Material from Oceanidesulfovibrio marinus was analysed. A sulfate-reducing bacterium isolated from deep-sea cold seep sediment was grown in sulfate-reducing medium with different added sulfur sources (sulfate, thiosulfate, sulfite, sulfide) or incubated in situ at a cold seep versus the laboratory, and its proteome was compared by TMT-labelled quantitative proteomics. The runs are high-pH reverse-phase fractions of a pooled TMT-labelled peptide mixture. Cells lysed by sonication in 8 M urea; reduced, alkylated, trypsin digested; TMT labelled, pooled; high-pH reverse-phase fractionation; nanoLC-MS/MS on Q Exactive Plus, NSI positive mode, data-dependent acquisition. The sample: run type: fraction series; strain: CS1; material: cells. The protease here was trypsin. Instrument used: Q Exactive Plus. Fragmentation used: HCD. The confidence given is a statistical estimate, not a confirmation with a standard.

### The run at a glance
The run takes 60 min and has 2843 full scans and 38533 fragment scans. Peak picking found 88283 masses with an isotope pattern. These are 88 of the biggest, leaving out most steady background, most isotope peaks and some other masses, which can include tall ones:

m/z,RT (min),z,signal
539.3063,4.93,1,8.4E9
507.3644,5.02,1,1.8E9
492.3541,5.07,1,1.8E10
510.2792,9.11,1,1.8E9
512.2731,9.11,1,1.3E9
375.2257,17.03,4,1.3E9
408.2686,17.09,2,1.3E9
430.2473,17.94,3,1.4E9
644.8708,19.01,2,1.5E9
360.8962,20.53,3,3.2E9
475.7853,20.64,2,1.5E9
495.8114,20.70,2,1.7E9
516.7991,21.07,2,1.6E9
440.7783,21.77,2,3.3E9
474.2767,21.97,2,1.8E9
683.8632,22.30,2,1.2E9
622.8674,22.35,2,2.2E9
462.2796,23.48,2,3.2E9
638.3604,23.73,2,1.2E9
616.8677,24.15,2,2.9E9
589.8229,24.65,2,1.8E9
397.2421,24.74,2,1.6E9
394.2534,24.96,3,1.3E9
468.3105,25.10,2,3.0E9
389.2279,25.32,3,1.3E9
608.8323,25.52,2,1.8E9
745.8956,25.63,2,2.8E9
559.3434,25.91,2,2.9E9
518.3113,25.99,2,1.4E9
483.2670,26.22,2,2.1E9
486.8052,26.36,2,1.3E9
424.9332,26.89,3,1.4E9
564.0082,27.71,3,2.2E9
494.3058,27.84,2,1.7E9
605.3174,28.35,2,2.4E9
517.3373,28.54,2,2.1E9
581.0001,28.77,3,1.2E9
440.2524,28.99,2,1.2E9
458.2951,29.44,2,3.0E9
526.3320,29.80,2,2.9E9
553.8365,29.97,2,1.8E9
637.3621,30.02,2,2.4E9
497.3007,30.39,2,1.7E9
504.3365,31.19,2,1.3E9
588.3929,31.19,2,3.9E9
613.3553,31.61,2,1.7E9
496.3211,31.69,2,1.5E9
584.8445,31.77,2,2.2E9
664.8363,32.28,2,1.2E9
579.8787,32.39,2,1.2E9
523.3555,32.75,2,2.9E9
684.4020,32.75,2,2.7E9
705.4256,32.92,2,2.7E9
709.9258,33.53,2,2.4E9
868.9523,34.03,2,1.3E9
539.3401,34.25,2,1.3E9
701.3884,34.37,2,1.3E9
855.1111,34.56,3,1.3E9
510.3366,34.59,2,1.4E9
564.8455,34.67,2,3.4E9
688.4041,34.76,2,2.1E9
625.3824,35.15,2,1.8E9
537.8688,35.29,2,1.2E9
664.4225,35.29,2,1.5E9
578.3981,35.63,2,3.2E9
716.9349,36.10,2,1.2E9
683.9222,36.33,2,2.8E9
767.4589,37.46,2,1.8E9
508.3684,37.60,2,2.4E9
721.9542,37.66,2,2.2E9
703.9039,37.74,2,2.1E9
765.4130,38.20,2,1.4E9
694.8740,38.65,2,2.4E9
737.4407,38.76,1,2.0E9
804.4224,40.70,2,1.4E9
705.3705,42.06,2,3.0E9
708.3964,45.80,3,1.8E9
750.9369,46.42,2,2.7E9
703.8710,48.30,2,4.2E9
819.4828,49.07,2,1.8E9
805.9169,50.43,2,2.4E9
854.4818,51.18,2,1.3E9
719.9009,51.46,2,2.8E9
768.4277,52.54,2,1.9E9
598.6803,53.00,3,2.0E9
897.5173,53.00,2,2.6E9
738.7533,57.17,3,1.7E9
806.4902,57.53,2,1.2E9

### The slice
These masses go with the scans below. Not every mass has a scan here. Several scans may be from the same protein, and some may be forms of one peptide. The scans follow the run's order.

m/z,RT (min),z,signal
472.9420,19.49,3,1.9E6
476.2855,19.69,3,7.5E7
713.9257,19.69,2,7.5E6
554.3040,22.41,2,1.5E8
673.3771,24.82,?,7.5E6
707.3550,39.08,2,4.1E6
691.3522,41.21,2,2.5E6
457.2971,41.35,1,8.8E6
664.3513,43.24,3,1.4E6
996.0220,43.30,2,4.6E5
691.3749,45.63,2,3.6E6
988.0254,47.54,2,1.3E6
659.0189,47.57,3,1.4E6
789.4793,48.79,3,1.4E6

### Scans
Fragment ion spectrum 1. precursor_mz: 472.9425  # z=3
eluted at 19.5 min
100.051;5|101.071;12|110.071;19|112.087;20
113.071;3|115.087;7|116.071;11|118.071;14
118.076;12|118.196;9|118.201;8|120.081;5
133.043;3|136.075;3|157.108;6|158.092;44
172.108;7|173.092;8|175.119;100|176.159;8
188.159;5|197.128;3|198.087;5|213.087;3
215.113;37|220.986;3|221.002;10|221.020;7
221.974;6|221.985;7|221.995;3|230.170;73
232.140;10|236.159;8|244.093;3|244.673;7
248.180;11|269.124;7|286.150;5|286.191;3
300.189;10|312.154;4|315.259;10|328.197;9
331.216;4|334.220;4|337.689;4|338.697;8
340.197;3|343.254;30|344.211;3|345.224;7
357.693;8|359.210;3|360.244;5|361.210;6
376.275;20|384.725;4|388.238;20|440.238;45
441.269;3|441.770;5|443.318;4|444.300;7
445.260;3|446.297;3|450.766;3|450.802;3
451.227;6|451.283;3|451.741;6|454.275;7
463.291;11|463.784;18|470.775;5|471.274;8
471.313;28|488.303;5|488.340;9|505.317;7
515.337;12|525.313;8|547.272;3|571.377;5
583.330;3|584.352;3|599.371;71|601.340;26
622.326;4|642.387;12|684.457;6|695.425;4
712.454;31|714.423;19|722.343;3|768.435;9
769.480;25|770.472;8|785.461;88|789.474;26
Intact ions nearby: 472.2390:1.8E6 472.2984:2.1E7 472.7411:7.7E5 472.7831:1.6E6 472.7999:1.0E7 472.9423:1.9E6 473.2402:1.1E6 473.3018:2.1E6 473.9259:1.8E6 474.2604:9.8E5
Candidate peptides: unidentified

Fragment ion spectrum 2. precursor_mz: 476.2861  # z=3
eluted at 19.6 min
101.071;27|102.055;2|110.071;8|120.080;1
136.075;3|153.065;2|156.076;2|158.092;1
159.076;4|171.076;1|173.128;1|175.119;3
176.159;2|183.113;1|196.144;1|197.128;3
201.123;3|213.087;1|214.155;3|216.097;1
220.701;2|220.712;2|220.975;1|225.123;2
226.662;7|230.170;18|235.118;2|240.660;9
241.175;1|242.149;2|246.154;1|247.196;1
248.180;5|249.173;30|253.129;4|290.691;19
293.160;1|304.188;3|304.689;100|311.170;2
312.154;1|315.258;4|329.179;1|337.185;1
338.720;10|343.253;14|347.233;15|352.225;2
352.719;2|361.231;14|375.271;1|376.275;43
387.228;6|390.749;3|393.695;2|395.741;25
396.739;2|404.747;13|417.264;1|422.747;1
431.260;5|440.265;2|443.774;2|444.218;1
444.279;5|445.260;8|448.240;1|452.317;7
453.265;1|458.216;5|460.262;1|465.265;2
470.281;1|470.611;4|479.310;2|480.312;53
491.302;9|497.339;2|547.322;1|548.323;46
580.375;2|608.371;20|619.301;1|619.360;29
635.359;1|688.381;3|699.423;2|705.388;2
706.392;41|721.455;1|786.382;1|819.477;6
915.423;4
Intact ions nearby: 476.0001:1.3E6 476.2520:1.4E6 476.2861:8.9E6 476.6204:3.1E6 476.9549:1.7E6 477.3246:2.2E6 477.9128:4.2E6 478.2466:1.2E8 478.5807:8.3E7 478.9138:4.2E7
Candidate peptides:
* (+229.16)-LHQLSAGDK(+229.16): secure
Source protein: Hydrogenase (DQK91_21740, A0A6P1ZBM7)
Fragment ions: 376.275 is y1, 491.302 is y2, 246.154 is y2 2+, 548.323 is y3, 619.360 is y4, 706.392 is y5, 819.477 is y6, 343.253 is b1, 480.312 is b2, 240.660 is b2 2+, 608.371 is b3, 304.689 is b3 2+, 721.455 is b4, 361.231 is b4 2+, 404.747 is b5 2+, 440.265 is b6 2+, 688.381 is y5-H2O, 465.265 is y7-H2O 2+, 352.225 is b4-H2O 2+, 352.719 is b4-NH3 2+, 395.741 is b5-H2O 2+, 431.260 is b6-H2O 2+, 460.262 is b7-NH3 2+, 315.258 is a1, 452.317 is a2, 580.375 is a3, 470.281 is precursor-H2O 3+, 470.611 is precursor-NH3 3+, 159.076 is SA internal, 173.128 is LS-CO internal, 183.113 is LS-H2O internal, 201.123 is LS internal, 214.155 is QL-CO internal, 216.097 is SAG internal, 242.149 is QL internal, 311.170 is QLS-H2O internal, 329.179 is QLS internal, 101.071 is immonium Q, 110.071 is immonium H, 230.170 is whole tag

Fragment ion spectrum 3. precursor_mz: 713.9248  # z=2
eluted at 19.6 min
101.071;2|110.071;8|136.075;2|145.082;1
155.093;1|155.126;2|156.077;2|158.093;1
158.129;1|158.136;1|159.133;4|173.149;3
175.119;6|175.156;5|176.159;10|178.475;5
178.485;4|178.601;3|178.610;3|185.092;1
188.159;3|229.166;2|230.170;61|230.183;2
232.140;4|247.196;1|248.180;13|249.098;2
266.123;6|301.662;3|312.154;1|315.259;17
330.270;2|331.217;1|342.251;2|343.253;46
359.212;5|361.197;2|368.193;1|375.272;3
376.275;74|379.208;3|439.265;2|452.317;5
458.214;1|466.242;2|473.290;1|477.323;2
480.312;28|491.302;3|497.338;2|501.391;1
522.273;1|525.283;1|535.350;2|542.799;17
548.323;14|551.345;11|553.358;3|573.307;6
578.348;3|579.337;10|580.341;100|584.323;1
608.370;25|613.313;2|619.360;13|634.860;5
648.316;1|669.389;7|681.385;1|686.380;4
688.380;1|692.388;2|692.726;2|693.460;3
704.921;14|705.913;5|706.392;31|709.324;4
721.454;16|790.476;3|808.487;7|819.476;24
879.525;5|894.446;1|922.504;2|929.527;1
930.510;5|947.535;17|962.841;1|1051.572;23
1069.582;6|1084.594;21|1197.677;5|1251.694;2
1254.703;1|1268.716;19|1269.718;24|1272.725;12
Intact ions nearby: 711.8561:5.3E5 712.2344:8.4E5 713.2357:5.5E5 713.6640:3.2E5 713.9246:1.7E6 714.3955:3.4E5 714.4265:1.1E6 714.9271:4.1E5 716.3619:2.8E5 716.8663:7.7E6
The same neutral mass as scan 2, at another charge and at about the same time. Shared peaks include that scan's b3, b4, y1, y2, y3, y4, y5 and y6.
Candidate peptides:
* (+229.16)-LHQLSAGDK(+229.16): secure
Source protein: Hydrogenase (DQK91_21740, A0A6P1ZBM7)
Fragment ions: 376.275 is y1, 491.302 is y2, 548.323 is y3, 619.360 is y4, 706.392 is y5, 819.476 is y6, 947.535 is y7, 1084.594 is y8, 542.799 is y8 2+, 343.253 is b1, 480.312 is b2, 608.370 is b3, 721.454 is b4, 808.487 is b5, 879.525 is b6, 1051.572 is b8, 473.290 is y2-H2O, 688.380 is y5-H2O, 929.527 is y7-H2O, 930.510 is y7-NH3, 790.476 is b5-H2O, 315.259 is a1, 452.317 is a2, 693.460 is a4, 704.921 is precursor-H2O 2+, 266.123 is HQ internal, 379.208 is HQL internal, 466.242 is HQLS internal, 101.071 is immonium Q, 110.071 is immonium H, 230.170 is whole tag

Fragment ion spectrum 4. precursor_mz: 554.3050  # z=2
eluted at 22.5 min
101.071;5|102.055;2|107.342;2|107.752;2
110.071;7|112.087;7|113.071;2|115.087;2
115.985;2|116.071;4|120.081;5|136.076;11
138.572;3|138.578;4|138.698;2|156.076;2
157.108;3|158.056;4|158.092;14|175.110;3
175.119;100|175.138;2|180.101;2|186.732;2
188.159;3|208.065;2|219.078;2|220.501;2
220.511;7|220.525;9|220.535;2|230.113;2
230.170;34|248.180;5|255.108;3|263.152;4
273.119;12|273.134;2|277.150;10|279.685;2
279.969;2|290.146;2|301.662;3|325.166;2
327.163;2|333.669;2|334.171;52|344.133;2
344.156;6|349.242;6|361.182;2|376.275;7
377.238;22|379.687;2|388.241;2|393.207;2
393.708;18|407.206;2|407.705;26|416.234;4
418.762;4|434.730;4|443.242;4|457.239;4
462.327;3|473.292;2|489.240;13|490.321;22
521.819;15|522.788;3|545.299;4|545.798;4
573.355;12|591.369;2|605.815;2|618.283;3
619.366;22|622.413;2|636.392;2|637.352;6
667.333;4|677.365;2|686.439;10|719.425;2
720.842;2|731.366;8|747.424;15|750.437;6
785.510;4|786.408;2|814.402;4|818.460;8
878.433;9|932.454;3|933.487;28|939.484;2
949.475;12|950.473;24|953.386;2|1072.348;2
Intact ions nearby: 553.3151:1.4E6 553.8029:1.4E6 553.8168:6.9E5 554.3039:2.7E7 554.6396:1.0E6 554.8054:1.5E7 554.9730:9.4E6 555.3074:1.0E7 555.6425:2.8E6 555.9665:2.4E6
Candidate peptides:
* (+229.16)-FIEQADR: secure
Source protein: SDR family NAD(P)-dependent oxidoreductase (E8L03_09485, A0ABX6NEX9)
Fragment ions: 175.119 is y1, 290.146 is y2, 361.182 is y3, 489.240 is y4, 618.283 is y5, 731.366 is y6, 377.238 is b1, 490.321 is b2, 619.366 is b3, 747.424 is b4, 818.460 is b5, 933.487 is b6, 157.108 is y1-H2O, 158.092 is y1-NH3, 273.119 is y2-NH3, 344.156 is y3-NH3, 349.242 is a1, 462.327 is a2, 591.369 is a3, 719.425 is a4, 545.299 is precursor-H2O 2+, 101.071 is immonium Q, 102.055 is immonium E, 112.087 is immonium R-NH3, 120.081 is immonium F, 230.170 is whole tag, 545.798 is precursor-H2O 2+ isotope

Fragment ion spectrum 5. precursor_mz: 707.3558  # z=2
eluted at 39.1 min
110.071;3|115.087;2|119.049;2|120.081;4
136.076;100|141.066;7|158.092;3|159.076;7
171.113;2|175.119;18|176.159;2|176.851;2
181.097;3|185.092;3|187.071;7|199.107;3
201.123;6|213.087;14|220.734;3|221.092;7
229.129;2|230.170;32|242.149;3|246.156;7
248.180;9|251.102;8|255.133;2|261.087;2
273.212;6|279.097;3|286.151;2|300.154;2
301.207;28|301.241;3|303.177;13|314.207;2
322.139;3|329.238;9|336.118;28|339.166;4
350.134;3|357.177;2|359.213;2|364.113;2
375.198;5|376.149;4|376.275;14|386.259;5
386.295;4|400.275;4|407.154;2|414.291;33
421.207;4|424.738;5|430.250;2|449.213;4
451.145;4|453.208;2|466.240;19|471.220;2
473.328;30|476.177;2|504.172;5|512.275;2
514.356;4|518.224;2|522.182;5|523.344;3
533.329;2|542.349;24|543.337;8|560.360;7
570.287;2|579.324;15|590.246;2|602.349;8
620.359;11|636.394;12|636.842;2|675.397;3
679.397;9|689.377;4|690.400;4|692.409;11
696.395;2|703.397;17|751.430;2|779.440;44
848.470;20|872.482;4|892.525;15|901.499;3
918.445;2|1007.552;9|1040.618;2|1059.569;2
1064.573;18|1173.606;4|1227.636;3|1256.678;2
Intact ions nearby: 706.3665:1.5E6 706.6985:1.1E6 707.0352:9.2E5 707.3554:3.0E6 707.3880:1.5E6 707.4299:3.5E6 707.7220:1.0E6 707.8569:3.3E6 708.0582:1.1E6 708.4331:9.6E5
Candidate peptides:
* ADYGDISLLYGAR: secure
Source protein: Hydrogenase (DQK91_21740, A0A6P1ZBM7)
Fragment ions: 175.119 is y1, 246.156 is y2, 303.177 is y3, 466.240 is y4, 579.324 is y5, 692.409 is y6, 779.440 is y7, 892.525 is y8, 1007.552 is y9, 1064.573 is y10, 1227.636 is y11, 187.071 is b2, 350.134 is b3, 407.154 is b4, 522.182 is b5, 158.092 is y1-NH3, 229.129 is y2-NH3, 286.151 is y3-NH3, 449.213 is y4-NH3, 504.172 is b5-H2O, 159.076 is a2, 322.139 is a3, 314.207 is ISL internal, 336.118 is DYG internal, 451.145 is DYGD internal, 136.076 is immonium Y

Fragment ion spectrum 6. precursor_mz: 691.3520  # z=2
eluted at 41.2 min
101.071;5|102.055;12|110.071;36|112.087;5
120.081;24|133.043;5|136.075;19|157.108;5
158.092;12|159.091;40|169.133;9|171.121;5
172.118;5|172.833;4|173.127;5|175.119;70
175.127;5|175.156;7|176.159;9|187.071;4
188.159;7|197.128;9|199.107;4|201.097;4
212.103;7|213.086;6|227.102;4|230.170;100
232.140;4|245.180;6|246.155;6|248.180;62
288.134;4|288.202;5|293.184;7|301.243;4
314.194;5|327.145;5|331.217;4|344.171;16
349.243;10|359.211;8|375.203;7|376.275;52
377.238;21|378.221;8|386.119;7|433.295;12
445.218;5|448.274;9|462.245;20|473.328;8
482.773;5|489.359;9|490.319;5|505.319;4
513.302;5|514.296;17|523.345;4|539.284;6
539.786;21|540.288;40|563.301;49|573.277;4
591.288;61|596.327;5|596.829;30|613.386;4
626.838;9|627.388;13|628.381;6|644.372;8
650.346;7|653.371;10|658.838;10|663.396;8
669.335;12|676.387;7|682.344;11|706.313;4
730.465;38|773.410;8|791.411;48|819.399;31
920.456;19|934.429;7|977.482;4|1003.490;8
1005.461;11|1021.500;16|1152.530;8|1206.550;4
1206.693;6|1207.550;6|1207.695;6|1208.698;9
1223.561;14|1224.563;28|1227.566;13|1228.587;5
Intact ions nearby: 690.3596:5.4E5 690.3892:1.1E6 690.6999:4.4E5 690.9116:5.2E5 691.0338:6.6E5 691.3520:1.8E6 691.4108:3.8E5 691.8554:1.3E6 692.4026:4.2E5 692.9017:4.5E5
Candidate peptides:
* (+229.16)-FADLDETWR: secure
Source protein: Ligand-binding SRPBCC domain-containing protein (E8L03_16085, A0ABX6NL53)
Fragment ions: 175.119 is y1, 462.245 is y3, 591.288 is y4, 706.313 is y5, 819.399 is y6, 934.429 is y7, 1005.461 is y8, 377.238 is b1, 448.274 is b2, 563.301 is b3, 676.387 is b4, 791.411 is b5, 920.456 is b6, 1021.500 is b7, 157.108 is y1-H2O, 158.092 is y1-NH3, 344.171 is y2-NH3, 445.218 is y3-NH3, 573.277 is y4-H2O, 1003.490 is b7-H2O, 349.243 is a1, 682.344 is precursor-H2O 2+, 102.055 is immonium E, 112.087 is immonium R-NH3, 120.081 is immonium F, 159.091 is immonium W, 230.170 is whole tag

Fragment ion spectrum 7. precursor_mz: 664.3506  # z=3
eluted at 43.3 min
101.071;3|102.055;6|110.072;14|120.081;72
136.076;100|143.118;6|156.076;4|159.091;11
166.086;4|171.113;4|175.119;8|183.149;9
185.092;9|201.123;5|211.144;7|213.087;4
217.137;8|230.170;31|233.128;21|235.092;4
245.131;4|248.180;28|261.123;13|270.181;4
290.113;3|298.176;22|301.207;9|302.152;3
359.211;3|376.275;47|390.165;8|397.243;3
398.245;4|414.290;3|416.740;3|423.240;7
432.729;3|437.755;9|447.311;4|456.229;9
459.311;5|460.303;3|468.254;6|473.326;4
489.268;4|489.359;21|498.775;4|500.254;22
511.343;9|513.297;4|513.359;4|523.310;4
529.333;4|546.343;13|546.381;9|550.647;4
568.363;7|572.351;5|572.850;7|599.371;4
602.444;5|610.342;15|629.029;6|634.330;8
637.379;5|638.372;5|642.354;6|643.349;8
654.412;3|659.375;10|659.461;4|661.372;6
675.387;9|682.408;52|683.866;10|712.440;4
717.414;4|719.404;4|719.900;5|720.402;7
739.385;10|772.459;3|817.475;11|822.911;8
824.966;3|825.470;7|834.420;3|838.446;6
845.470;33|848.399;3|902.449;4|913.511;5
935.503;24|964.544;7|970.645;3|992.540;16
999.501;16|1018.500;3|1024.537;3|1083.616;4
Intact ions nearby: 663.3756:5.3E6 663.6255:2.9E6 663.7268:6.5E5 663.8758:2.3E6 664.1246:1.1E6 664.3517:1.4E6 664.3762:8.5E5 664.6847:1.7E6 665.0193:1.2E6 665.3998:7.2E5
Candidate peptides:
* (+229.16)-APLGNYFPYESM(+15.99)K(+229.16): secure
Source protein: Hydrogenase (DQK91_21740, A0A6P1ZBM7)
Fragment ions: 376.275 is y1, 523.310 is y2, 610.342 is y3, 739.385 is y4, 902.449 is y5, 999.501 is y6, 500.254 is y6 2+, 301.207 is b1, 511.343 is b3, 568.363 is b4, 682.408 is b5, 845.470 is b6, 992.540 is b7, 459.311 is y2-CH4SO, 546.343 is y3-CH4SO, 675.387 is y4-CH4SO, 838.446 is y5-CH4SO, 935.503 is y6-CH4SO, 468.254 is y6-CH4SO 2+, 654.412 is a5, 817.475 is a6, 964.544 is a7, 143.118 is LG-CO internal, 171.113 is LG internal, 183.149 is PL-CO internal, 211.144 is PL internal, 233.128 is PY-CO internal, 261.123 is PY internal, 390.165 is PYE internal, 102.055 is immonium E, 120.081 is immonium F, 136.076 is immonium Y, 230.170 is whole tag

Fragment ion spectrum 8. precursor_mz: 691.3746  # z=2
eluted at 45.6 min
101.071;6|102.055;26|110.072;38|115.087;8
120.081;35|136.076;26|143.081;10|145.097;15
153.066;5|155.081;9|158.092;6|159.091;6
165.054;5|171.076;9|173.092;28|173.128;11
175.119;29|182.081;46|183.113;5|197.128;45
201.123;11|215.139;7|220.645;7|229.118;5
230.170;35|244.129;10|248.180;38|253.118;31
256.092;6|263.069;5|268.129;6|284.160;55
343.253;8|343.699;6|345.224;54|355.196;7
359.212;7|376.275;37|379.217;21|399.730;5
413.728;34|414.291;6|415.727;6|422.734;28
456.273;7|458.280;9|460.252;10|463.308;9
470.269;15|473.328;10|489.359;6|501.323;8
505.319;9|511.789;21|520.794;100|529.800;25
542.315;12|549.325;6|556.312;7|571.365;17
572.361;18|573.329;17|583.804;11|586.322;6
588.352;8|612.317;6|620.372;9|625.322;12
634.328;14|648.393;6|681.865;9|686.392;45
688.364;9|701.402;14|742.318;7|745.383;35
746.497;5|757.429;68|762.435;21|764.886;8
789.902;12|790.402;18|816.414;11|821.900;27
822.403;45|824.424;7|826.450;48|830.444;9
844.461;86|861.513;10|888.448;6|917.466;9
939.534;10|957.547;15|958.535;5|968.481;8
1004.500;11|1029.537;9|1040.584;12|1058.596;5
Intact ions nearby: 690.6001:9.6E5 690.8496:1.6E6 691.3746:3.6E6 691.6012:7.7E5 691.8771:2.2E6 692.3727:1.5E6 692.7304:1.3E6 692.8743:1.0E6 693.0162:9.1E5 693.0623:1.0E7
Candidate peptides:
* (+229.16)-EVLDASLTAAY: secure
Source protein: SDR family NAD(P)-dependent oxidoreductase (E8L03_09485, A0ABX6NEX9)
Fragment ions: 182.081 is y1, 253.118 is y2, 625.322 is y6, 359.212 is b1, 458.280 is b2, 571.365 is b3, 686.392 is b4, 757.429 is b5, 844.461 is b6, 957.547 is b7, 1058.596 is b8, 826.450 is b6-H2O, 939.534 is b7-H2O, 1040.584 is b8-H2O, 244.129 is TAA internal, 102.055 is immonium E, 136.076 is immonium Y, 230.170 is whole tag

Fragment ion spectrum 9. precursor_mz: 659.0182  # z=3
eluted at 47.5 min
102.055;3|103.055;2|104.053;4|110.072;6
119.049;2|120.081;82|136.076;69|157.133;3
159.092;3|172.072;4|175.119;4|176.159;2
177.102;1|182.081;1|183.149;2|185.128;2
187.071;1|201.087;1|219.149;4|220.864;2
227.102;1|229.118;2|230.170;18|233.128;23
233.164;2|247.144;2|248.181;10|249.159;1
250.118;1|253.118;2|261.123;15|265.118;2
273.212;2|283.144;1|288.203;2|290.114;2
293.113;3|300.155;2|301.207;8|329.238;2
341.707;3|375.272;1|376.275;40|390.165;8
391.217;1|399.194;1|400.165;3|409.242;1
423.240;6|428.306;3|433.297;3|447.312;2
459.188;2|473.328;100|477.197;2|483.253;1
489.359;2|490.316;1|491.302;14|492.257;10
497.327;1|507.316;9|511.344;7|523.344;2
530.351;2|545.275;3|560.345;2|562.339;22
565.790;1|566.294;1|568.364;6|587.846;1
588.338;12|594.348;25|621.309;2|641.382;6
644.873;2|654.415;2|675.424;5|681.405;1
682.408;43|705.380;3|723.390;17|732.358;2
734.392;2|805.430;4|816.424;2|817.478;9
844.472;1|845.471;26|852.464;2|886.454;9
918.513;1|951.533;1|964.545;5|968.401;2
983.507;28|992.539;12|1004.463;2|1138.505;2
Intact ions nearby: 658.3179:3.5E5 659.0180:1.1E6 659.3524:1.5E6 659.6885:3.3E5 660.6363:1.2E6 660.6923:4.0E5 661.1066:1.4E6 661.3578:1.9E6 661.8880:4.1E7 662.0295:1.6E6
Compared with scan 7, the neutral mass is about 16.00 Da lighter. Shared peaks include scan 7's b1, b3, b4, b5, b6, b7 and y1. Shifted by that mass: that scan's y2 to 507.316, y3 to 594.348, y4 to 723.390, y5 to 886.454, y6 to 983.507.
Candidate peptides:
* (+229.16)-APLGNYFPYESMK(+229.16): secure
Source protein: Hydrogenase (DQK91_21740, A0A6P1ZBM7)
Fragment ions: 376.275 is y1, 507.316 is y2, 594.348 is y3, 723.390 is y4, 886.454 is y5, 983.507 is y6, 492.257 is y6 2+, 565.790 is y7 2+, 301.207 is b1, 511.344 is b3, 568.364 is b4, 682.408 is b5, 845.471 is b6, 992.539 is b7, 705.380 is y4-H2O, 483.253 is y6-H2O 2+, 273.212 is a1, 654.415 is a5, 817.478 is a6, 964.545 is a7, 172.072 is GN internal, 233.128 is PY-CO internal, 261.123 is PY internal, 265.118 is YE-CO internal, 293.113 is YE internal, 390.165 is PYE internal, 477.197 is PYES internal, 545.275 is PLGNY internal, 102.055 is immonium E, 104.053 is immonium M, 120.081 is immonium F, 136.076 is immonium Y, 230.170 is whole tag, 566.294 is y7 2+ isotope

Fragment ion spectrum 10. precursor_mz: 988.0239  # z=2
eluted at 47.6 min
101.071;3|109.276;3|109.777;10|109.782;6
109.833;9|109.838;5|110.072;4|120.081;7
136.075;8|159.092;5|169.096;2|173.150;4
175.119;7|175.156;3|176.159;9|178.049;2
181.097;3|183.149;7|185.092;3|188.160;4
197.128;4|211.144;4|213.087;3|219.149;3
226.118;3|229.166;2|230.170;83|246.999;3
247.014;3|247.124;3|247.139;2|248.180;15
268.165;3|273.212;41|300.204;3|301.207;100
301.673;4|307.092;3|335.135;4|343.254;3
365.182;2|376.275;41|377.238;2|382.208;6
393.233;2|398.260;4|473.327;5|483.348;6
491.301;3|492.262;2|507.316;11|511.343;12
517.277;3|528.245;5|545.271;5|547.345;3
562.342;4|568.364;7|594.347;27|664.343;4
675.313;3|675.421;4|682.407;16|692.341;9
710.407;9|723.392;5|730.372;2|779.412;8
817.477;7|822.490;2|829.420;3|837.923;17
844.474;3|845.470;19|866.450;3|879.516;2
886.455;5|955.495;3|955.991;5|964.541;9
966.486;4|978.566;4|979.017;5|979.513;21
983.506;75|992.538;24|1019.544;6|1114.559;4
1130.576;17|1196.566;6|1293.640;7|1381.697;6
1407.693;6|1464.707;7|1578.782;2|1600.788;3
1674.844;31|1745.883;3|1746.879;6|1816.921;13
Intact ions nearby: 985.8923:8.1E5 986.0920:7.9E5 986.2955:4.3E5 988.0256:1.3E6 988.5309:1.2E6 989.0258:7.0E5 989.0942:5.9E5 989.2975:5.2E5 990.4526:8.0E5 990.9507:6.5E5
The same neutral mass as scan 9, in a different charge state and at about the same time. Shared peaks include scan 9's b7, y1, y2, y3, y4, y5, y6 and y6 2+.
Candidate peptides:
* (+229.16)-APLGNYFPYESMK(+229.16): secure
Source protein: Hydrogenase (DQK91_21740, A0A6P1ZBM7)
Fragment ions: 376.275 is y1, 507.316 is y2, 594.347 is y3, 723.392 is y4, 886.455 is y5, 983.506 is y6, 492.262 is y6 2+, 1130.576 is y7, 1293.640 is y8, 1407.693 is y9, 1464.707 is y10, 1674.844 is y12, 837.923 is y12 2+, 301.207 is b1, 398.260 is b2, 511.343 is b3, 568.364 is b4, 682.407 is b5, 845.470 is b6, 992.538 is b7, 1381.697 is b10, 966.486 is y6-NH3, 273.212 is a1, 483.348 is a3, 817.477 is a6, 964.541 is a7, 979.017 is precursor-H2O 2+, 979.513 is precursor-NH3 2+, 183.149 is PL-CO internal, 211.144 is PL internal, 268.165 is PLG internal, 335.135 is GNY internal, 382.208 is PLGN internal, 545.271 is PLGNY internal, 692.341 is PLGNYF internal, 120.081 is immonium F, 136.075 is immonium Y, 230.170 is whole tag

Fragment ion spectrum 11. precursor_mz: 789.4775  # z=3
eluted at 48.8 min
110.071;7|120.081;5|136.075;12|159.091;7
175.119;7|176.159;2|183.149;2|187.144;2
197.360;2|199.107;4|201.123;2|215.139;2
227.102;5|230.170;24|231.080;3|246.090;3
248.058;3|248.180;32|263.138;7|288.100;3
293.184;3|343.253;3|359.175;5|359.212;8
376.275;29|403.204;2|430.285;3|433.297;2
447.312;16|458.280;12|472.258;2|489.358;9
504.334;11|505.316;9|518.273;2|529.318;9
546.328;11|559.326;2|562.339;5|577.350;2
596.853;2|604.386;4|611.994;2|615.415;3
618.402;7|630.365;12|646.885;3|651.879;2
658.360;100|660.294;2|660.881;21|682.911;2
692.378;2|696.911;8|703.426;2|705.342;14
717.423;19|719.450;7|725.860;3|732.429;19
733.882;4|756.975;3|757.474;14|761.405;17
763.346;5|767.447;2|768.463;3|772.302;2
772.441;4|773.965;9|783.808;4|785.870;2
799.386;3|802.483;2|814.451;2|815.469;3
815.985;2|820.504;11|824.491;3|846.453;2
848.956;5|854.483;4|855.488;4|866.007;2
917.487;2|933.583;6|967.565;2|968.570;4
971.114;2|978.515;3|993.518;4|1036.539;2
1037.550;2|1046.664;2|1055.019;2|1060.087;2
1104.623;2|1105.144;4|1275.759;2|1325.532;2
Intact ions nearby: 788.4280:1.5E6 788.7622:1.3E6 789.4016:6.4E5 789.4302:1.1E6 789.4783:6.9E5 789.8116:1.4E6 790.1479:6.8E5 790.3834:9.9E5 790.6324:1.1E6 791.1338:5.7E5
Candidate peptides:
* (+229.16)-LK(+229.16)FEDTQIITTLEK(+229.16): secure
Source protein: Hydrogenase (DQK91_21740, A0A6P1ZBM7)
Fragment ions: 376.275 is y1, 505.316 is y2, 618.402 is y3, 719.450 is y4, 820.504 is y5, 933.583 is y6, 1046.664 is y7, 343.253 is b1, 546.328 is b5 2+, 596.853 is b6 2+, 660.881 is b7 2+, 717.423 is b8 2+, 773.965 is b9 2+, 824.491 is b10 2+, 802.483 is y5-H2O, 651.879 is b7-H2O 2+, 866.007 is b11-H2O 2+, 120.081 is immonium F, 230.170 is whole tag
Probably co-isolated: (+229.16)-LSEAPSYGM(+15.99)TILSYDIK(+229.16) [z=3] - 430.285 is b2, 489.358 is y2, 559.326 is b3, 604.386 is y3, 630.365 is b4, 767.447 is y4, 814.451 is b6, 854.483 is y5, 967.565 is y6

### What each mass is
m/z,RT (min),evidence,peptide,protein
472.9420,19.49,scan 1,unknown,-
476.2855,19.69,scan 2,(+229.16)-LHQLSAGDK(+229.16),Hydrogenase (A0A6P1ZBM7)
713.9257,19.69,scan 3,(+229.16)-LHQLSAGDK(+229.16),Hydrogenase (A0A6P1ZBM7)
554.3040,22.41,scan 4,(+229.16)-FIEQADR,SDR family NAD(P)-dependent oxidoreductase (A0ABX6NEX9)
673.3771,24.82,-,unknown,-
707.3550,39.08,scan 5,ADYGDISLLYGAR,Hydrogenase (A0A6P1ZBM7)
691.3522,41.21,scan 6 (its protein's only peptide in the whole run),(+229.16)-FADLDETWR,Ligand-binding SRPBCC domain-containing protein (A0ABX6NL53) (rests on one peptide)
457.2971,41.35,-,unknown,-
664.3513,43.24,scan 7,(+229.16)-APLGNYFPYESM(+15.99)K(+229.16),Hydrogenase (A0A6P1ZBM7)
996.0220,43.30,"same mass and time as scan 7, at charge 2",(+229.16)-APLGNYFPYESM(+15.99)K(+229.16),Hydrogenase (A0A6P1ZBM7)
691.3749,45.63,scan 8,(+229.16)-EVLDASLTAAY,SDR family NAD(P)-dependent oxidoreductase (A0ABX6NEX9)
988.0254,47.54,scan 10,(+229.16)-APLGNYFPYESMK(+229.16),Hydrogenase (A0A6P1ZBM7)
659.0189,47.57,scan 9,(+229.16)-APLGNYFPYESMK(+229.16),Hydrogenase (A0A6P1ZBM7)
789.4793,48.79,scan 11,(+229.16)-LK(+229.16)FEDTQIITTLEK(+229.16),Hydrogenase (A0A6P1ZBM7)

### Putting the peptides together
- Scans 2, 3, 5, 7, 9, 10 and 11: 4 peptides of Hydrogenase (DQK91_21740, A0A6P1ZBM7). These scans cover residues 89-97, 102-114, 142-154 and 229-242 of its 280 residues.
- Scans 4 and 8: 2 peptides of SDR family NAD(P)-dependent oxidoreductase (E8L03_09485, A0ABX6NEX9). These scans cover residues 107-117 and 234-240 of its 252 residues.